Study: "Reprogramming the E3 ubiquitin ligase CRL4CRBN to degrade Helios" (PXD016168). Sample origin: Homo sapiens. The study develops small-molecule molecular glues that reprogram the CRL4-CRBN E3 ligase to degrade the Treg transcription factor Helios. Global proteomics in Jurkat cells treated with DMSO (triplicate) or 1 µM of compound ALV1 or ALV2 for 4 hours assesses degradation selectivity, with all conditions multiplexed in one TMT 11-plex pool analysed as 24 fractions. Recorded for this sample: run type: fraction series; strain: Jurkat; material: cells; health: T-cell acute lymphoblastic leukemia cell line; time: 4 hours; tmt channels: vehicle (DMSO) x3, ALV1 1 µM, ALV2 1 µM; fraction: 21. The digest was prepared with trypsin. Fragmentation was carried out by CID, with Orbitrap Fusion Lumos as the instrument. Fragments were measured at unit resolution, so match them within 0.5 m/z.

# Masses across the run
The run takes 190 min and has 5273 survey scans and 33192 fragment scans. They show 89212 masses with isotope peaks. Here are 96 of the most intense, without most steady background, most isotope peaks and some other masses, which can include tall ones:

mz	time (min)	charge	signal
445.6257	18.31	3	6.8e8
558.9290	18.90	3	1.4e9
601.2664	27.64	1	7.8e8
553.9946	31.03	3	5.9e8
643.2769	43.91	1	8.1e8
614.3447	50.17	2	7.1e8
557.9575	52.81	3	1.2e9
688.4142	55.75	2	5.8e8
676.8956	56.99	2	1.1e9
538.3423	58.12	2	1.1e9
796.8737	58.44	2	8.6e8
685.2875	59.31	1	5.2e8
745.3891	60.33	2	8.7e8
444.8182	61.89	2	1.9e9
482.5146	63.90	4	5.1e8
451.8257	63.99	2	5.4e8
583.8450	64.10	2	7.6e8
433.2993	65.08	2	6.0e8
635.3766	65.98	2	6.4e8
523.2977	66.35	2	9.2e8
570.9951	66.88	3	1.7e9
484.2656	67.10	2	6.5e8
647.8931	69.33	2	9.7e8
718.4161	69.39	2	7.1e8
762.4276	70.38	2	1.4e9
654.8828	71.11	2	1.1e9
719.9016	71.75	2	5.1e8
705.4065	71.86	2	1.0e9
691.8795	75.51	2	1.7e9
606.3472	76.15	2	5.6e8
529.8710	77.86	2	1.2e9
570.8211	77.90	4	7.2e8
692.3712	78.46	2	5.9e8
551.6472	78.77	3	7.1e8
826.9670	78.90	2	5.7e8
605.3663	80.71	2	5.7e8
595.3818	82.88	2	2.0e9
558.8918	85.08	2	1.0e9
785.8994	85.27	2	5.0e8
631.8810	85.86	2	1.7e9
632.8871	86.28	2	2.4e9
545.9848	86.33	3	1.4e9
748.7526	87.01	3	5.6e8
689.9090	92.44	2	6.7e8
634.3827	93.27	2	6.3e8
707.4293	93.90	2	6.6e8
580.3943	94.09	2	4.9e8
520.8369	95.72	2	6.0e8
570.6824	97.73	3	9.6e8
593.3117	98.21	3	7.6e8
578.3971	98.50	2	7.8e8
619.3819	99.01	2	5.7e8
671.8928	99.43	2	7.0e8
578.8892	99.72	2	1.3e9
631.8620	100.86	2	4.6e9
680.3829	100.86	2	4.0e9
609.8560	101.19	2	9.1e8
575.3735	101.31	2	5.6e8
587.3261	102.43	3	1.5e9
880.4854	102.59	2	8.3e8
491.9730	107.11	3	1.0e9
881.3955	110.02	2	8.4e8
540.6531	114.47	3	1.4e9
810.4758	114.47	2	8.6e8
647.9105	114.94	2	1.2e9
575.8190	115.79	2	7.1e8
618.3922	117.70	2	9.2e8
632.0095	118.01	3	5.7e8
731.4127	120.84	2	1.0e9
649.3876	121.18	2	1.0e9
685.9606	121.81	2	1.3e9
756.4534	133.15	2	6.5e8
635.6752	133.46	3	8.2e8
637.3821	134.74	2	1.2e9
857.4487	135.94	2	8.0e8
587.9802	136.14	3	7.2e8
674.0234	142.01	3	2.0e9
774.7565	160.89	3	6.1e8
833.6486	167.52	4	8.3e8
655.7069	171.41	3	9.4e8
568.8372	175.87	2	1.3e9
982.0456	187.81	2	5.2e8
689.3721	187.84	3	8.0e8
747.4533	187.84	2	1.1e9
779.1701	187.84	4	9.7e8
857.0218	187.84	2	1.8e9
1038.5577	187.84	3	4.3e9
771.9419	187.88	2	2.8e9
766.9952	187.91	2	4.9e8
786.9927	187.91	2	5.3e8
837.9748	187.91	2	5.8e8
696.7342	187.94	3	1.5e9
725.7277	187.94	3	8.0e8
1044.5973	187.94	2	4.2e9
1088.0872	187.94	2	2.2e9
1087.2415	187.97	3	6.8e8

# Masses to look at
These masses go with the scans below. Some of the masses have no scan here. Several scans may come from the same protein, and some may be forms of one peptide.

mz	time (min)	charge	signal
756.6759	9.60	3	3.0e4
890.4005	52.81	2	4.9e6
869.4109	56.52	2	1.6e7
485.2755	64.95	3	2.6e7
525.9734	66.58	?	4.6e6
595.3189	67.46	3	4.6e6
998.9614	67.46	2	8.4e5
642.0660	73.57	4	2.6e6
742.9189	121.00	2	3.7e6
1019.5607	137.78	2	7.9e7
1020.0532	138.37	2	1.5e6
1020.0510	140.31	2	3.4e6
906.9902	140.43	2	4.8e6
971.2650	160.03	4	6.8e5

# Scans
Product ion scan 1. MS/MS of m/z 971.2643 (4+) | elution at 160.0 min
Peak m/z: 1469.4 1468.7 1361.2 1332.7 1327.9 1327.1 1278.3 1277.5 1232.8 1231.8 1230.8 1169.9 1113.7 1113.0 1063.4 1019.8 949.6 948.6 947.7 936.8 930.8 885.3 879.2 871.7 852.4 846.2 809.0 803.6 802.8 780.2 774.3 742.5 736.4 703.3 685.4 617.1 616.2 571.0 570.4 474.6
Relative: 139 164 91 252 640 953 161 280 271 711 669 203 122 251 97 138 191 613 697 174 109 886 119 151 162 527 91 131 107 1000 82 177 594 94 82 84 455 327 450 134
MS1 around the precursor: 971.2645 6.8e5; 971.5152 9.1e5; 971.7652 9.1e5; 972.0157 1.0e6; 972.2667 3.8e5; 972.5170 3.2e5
What each peak is: 1327.1 (b22^2), 947.7 (y7), 1230.8 (y10), 616.2 (y10^2), 570.4 (b4), 1277.5 (b21^2), 1113.0 (b18^2), 1468.7 (b25^2), 871.7 (b13^2), 1019.8 (b16^2), 474.6 (y7^2), 1063.4 (b17^2), 685.4 (b5)
Leading candidate: [TMT6plex]-VSGPDPK[TMT6plex]PGSNC[Carbamidomethyl]SPAQSVLSEVPSVPTNGMAK[TMT6plex]
Certainty: 90%
Alternatives: -
From: Ubiquitin-like modifier-activating enzyme 1 (UBA1, P22314)

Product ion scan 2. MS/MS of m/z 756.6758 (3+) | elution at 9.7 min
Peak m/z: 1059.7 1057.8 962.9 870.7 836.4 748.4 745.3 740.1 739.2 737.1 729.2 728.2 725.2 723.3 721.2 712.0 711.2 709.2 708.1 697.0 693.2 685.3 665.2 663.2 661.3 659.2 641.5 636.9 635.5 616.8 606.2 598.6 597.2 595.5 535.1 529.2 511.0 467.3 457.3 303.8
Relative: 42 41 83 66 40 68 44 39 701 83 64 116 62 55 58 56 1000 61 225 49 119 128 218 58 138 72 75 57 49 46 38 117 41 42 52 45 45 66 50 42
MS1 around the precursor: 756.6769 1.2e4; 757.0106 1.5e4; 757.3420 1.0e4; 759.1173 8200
What each peak is: nothing assigned
Leading candidate: no reliable match

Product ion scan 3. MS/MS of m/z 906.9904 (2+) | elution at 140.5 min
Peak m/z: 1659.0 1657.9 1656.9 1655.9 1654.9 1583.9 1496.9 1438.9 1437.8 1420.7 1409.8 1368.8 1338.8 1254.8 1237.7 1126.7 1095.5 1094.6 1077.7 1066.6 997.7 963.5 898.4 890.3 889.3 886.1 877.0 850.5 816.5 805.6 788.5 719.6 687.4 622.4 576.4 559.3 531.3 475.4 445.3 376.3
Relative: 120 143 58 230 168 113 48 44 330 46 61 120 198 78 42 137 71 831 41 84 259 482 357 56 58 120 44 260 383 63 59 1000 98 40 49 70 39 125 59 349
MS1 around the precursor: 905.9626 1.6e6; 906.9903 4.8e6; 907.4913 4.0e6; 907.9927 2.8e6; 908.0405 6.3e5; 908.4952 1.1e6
What each peak is: 719.6 (y4), 1094.6 (b7), 963.5 (b6), 816.5 (b5), 898.4 (parent-H2O^2), 376.3 (y1), 1437.8 (b10), 850.5 (y5), 997.7 (y6), 1338.8 (b9), 1126.7 (y7), 475.4 (y2), 1368.8 (y9), 687.4 (b4), 1066.6 (a7), 1254.8 (y8), 1095.5 (b7 M+1), 559.3 (b3), 1409.8 (a10), 788.5 (a5), 445.3 (b2), 1496.9 (y10), 1420.7 (b10-NH3), 1438.9 (b10 M+1), 1237.7 (y8-NH3), 1077.7 (b7-NH3), 622.4 (y3), 531.3 (a3)
Leading candidate: [TMT6plex]-SQNQEFMPFVK[TMT6plex]
Certainty: 99%
Alternatives: -
From: Glycine--tRNA ligase (GARS1, P41250)

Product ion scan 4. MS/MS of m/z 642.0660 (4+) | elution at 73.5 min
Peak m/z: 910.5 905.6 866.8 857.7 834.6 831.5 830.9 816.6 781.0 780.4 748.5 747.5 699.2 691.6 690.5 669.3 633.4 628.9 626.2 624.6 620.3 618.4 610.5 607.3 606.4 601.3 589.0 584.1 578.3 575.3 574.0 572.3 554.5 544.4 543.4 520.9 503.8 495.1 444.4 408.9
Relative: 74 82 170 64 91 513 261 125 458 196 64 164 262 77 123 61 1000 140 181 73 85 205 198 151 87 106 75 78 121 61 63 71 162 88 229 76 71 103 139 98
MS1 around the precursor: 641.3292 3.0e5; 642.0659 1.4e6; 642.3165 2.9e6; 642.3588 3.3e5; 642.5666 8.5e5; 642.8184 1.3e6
What each peak is: 699.2 (y12^2), 830.9 (y14^2), 543.4 (b3), 780.4 (y13^2), 626.2 (y17^3), 866.8 (y15^2), 747.5 (b5), 554.5 (y14^3), 607.3 (y16^3), 816.6 (b6-H2O), 690.5 (b4), 578.3 (y15^3), 834.6 (b6), 544.4 (b3 M+1), 905.6 (b7), 584.1 (y10^2), 520.9 (y13^3), 748.5 (b5 M+1)
Leading candidate: [TMT6plex]-VVDFGSATYDDEHHSTLVSTR
Certainty: 99%
Alternatives: -
From: Dual specificity protein kinase CLK1 (CLK1, P49759) (or a close relative)

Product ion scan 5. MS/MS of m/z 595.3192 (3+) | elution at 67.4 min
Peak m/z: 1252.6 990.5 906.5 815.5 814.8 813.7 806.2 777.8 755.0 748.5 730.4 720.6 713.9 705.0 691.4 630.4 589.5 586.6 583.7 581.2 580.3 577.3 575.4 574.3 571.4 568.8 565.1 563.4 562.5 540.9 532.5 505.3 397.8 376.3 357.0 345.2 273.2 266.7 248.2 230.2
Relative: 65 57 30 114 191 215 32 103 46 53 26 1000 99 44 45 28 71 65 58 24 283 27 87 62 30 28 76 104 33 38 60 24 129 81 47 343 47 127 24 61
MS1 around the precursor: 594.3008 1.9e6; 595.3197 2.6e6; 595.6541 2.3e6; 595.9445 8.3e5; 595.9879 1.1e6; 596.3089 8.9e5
What each peak is: 720.6 (y10^2), 345.2 (b1), 397.8 (y4^2), 266.7 (y2^2), 376.3 (y1), 589.5 (parent-H2O^3), 1252.6 (b9), 532.5 (y2), 990.5 (b7), 748.5 (b5), 705.0 (b10^2), 562.5 (y7^2), 906.5 (y5-NH3), 630.4 (y3-NH3), 730.4 (b5-H2O)
Leading candidate: [TMT6plex]-N[Deamidated]GVC[Carbamidomethyl]SLEFDRK[TMT6plex]
Certainty: 99%
Alternatives: -
From: Dynein axonemal assembly factor 10 (DNAAF10, Q96MX6)

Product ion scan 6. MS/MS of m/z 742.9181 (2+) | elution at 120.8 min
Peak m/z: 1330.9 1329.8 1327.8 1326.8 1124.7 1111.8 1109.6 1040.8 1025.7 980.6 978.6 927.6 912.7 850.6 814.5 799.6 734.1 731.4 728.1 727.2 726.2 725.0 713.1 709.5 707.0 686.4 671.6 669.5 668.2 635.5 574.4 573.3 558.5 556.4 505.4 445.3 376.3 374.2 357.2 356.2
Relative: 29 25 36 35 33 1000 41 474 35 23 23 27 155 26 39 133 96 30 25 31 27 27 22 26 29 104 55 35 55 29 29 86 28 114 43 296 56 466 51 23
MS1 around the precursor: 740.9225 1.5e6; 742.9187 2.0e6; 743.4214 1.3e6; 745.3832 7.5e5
What each peak is: 1111.8 (b8), 1040.8 (b7), 374.2 (y4), 445.3 (y5), 912.7 (b6), 799.6 (b5), 556.4 (y6-NH3), 686.4 (y7), 734.1 (parent-H2O^2), 573.3 (y6), 671.6 (b4), 357.2 (y4-NH3), 814.5 (y8), 574.4 (y6 M+1), 558.5 (b3), 927.6 (y9), 356.2 (y4-H2O)
Leading candidate: [TMT6plex]-SLQLQLQAPSGN
Certainty: 99%
Alternatives: -
From: AP-1 complex subunit gamma-like 2 (AP1G2, O75843)

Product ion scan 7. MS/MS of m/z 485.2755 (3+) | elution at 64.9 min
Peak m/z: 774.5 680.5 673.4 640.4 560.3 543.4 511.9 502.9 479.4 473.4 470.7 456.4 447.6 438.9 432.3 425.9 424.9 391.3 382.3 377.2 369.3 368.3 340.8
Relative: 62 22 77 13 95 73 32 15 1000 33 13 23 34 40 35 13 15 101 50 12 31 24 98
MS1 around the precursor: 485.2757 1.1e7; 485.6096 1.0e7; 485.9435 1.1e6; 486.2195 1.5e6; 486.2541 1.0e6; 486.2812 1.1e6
What each peak is: 479.4 (parent-H2O^3), 391.3 (b5^2), 340.8 (b4^2), 560.3 (y4), 673.4 (y5), 543.4 (b3), 774.5 (y6), 382.3 (b5-H2O^2), 438.9 (b6-H2O^2), 432.3 (y3), 456.4 (y7^2), 680.5 (b4)
Leading candidate: [TMT6plex]-AIEHTLQWAR
Certainty: 80%
Alternatives: [TMT6plex]-AIEHTIQWAR, probability 20%
From: Ubiquitin-like modifier-activating enzyme 1 (UBA1, P22314) (or a close relative)

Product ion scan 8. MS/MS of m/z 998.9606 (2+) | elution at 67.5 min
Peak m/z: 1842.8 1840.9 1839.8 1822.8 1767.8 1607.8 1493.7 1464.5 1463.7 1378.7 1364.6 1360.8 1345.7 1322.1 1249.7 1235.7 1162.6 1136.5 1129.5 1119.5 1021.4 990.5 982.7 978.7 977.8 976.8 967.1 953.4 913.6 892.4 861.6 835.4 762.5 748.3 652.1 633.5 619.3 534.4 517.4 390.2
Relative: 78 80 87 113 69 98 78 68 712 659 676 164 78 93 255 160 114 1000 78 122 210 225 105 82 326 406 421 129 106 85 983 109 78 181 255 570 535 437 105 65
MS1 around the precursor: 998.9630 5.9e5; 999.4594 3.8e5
What each peak is: 1136.5 (b8), 861.6 (y7), 1463.7 (b11), 1364.6 (b10), 1378.7 (y12), 633.5 (y5), 619.3 (b3), 534.4 (y4), 976.8 (y8), 1249.7 (y11), 1021.4 (b7), 748.3 (b4), 1360.8 (y12-H2O), 1235.7 (b9), 1119.5 (b8-NH3), 1162.6 (y10), 1822.8 (b14), 835.4 (b5), 517.4 (y4-NH3), 1607.8 (y14), 892.4 (b6), 1493.7 (y13), 762.5 (y6), 1464.5 (b11 M+1), 390.2 (b1)
Leading candidate: [TMT6plex]-C[Carbamidomethyl]NDESGEDVEVPYVR
Certainty: 99%
Alternatives: -
From: Ubiquitin-like modifier-activating enzyme 1 (UBA1, P22314)

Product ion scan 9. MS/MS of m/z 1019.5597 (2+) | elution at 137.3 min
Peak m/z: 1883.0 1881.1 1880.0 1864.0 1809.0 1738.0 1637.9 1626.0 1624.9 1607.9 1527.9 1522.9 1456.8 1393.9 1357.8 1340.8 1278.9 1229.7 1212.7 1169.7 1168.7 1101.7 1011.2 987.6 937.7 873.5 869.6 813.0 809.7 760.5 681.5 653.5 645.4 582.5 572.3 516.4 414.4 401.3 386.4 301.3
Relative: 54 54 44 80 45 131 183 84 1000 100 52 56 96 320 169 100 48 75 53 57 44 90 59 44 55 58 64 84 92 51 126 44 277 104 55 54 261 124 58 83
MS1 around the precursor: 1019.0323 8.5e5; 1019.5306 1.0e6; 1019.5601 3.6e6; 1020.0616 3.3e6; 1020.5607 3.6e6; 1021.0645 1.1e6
What each peak is: 1624.9 (y14), 1393.9 (b11), 645.4 (y5), 414.4 (b2), 1637.9 (b13), 1357.8 (y11), 1738.0 (y15), 681.5 (b5), 401.3 (y3), 582.5 (b4), 1607.9 (y14-NH3), 1340.8 (y11-NH3), 1456.8 (y12), 809.7 (b6), 1101.7 (y9), 813.0 (y14^2), 1626.0 (y14 M+1), 301.3 (b1), 1864.0 (b15), 1229.7 (y10), 869.6 (y15^2), 873.5 (y7), 386.4 (a2), 1522.9 (b12), 937.7 (b7), 516.4 (y4), 1212.7 (y10-NH3), 1527.9 (y13), 760.5 (y6), 1278.9 (b10), 653.5 (a5), 987.6 (y8)
Leading candidate: [TMT6plex]-ALPAVQQNNLDEDLIR
Certainty: 99%
Alternatives: -
From: Ubiquitin-like modifier-activating enzyme 1 (UBA1, P22314)

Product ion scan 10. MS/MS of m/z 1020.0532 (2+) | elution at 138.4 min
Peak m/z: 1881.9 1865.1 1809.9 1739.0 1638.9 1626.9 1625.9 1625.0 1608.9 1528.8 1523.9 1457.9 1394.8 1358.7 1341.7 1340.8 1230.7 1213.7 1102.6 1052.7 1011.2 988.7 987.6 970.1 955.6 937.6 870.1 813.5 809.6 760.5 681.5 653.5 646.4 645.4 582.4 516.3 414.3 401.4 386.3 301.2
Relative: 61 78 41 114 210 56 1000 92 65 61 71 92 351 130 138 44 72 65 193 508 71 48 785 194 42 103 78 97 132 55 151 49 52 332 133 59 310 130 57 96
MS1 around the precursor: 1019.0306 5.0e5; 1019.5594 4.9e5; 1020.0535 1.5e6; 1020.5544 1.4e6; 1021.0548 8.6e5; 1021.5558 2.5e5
Against scan 9, this peptide measures about 0.99 Da heavier. Shared peaks include that scan's b6, b7, y3, y4, y5, y6, y8 and y14^2.
What each peak is: 1625.9 (y14), 987.6 (y8), 1052.7 (b8), 1394.8 (b11), 645.4 (y5), 414.3 (b2), 1638.9 (b13), 1102.6 (y9), 681.5 (b5), 1341.7 (y11-NH3), 582.4 (b4), 809.6 (b6), 401.4 (y3), 1358.7 (y11), 1739.0 (y15), 937.6 (b7), 813.5 (y14^2), 301.2 (b1), 1457.9 (y12), 870.1 (y15^2), 1865.1 (b15), 1230.7 (y10), 1011.2 (parent-H2O^2), 1523.9 (b12), 1608.9 (y14-NH3), 1213.7 (y10-NH3), 1528.8 (y13), 516.3 (y4), 386.3 (a2), 1626.9 (y14 M+1), 760.5 (y6), 646.4 (y5 M+1), 653.5 (a5), 988.7 (y8 M+1), 1340.8 (y11-H2O)
Leading candidate: [TMT6plex]-ALPAVQQN[Deamidated]NLDEDLIR
Certainty: 99%
Alternatives: -
From: Ubiquitin-like modifier-activating enzyme 1 (UBA1, P22314)

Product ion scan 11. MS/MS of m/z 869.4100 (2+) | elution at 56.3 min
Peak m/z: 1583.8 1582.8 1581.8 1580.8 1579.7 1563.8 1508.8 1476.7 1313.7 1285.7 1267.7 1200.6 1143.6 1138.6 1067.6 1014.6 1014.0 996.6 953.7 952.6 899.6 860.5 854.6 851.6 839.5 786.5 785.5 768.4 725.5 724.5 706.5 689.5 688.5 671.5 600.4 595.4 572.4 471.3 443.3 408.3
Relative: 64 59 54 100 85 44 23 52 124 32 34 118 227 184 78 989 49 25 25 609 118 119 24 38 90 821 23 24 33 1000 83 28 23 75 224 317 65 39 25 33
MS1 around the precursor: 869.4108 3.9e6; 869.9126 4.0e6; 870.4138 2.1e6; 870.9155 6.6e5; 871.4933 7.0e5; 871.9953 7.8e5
What each peak is: 724.5 (y6), 1014.6 (b8), 786.5 (b6), 952.6 (y8), 595.4 (y5), 1143.6 (b9), 600.4 (b4), 1138.6 (y10), 1313.7 (b11), 860.5 (parent-H2O^2), 1200.6 (b10), 899.6 (b7), 839.5 (y7), 706.5 (y6-H2O or y13^2), 1067.6 (y9), 671.5 (b5), 572.4 (a4), 1476.7 (b12), 1563.8 (b13), 471.3 (b3), 1267.7 (y11), 725.5 (y6 M+1), 408.3 (y3-NH3), 1285.7 (a11), 953.7 (y8 M+1), 443.3 (a3), 996.6 (b8-H2O), 768.4 (b6-H2O)
Leading candidate: [TMT6plex]-N[Ammonia-loss]GSEADIDEGLYSR
Certainty: 65%
Alternatives: -
From: Ubiquitin-like modifier-activating enzyme 1 (UBA1, P22314), if the peptide is right

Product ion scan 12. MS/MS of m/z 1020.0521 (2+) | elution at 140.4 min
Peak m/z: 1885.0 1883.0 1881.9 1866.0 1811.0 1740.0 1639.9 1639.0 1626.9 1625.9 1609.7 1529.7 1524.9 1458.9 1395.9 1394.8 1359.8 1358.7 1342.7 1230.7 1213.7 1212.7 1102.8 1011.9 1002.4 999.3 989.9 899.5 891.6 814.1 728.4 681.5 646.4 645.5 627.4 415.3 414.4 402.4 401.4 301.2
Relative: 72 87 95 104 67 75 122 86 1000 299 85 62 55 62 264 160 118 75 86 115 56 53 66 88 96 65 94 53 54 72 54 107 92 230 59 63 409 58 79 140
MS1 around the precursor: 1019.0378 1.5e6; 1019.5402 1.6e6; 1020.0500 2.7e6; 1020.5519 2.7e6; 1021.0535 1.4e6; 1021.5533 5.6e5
What each peak is: 414.4 (b2), 1625.9 (y14), 645.5 (y5), 1394.8 (b11), 301.2 (b1), 1230.7 (y10), 681.5 (b5), 646.4 (y5 M+1), 1011.9 (parent-NH3^2), 1639.0 (b13), 401.4 (y3), 1358.7 (y11), 1102.8 (y9), 415.3 (b2 M+1), 627.4 (y5-H2O), 1213.7 (y10-NH3), 1212.7 (y10-H2O)
Leading candidate: [TMT6plex]-ALPAVQQNN[Deamidated]LDEDLIR
Certainty: 40%
Alternatives: [TMT6plex]-ALPAVQQN[Deamidated]NLDEDLIR, probability 35%; [TMT6plex]-ALPAVQQ[Deamidated]NNLDEDLIR, probability 10%
From: Ubiquitin-like modifier-activating enzyme 1 (UBA1, P22314)

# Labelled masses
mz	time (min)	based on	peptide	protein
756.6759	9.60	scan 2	unlabelled	-
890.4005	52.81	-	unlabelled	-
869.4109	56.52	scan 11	[TMT6plex]-N[Ammonia-loss]GSEADIDEGLYSR (uncertain)	UBA1, if the peptide is right
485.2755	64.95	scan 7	[TMT6plex]-AIEHTLQWAR (I or L uncertain)	UBA1 (or a close relative)
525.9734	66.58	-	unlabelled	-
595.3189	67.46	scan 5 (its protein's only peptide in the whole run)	[TMT6plex]-N[Deamidated]GVC[Carbamidomethyl]SLEFDRK[TMT6plex]	DNAAF10 (rests on one peptide)
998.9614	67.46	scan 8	[TMT6plex]-C[Carbamidomethyl]NDESGEDVEVPYVR	UBA1
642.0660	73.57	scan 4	[TMT6plex]-VVDFGSATYDDEHHSTLVSTR	CLK1 (or a close relative)
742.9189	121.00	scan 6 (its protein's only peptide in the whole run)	[TMT6plex]-SLQLQLQAPSGN	AP1G2 (rests on one peptide)
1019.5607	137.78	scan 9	[TMT6plex]-ALPAVQQNNLDEDLIR	UBA1
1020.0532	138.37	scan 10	[TMT6plex]-ALPAVQQN[Deamidated]NLDEDLIR	UBA1
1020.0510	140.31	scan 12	[TMT6plex]-ALPAVQQNN[Deamidated]LDEDLIR (site uncertain)	UBA1
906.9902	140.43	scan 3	[TMT6plex]-SQNQEFMPFVK[TMT6plex]	GARS1
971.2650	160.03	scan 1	[TMT6plex]-VSGPDPK[TMT6plex]PGSNC[Carbamidomethyl]SPAQSVLSEVPSVPTNGMAK[TMT6plex]	UBA1

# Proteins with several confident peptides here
- Scans 1, 7, 8, 9, 10 and 12: 4 peptides of Ubiquitin-like modifier-activating enzyme 1 (UBA1, P22314). These scans cover residues 12-43, 369-384, 640-649 and 1040-1054 of its 1058 residues. 1 of the peptides could also come from a close relative. Scan 11 may belong here too.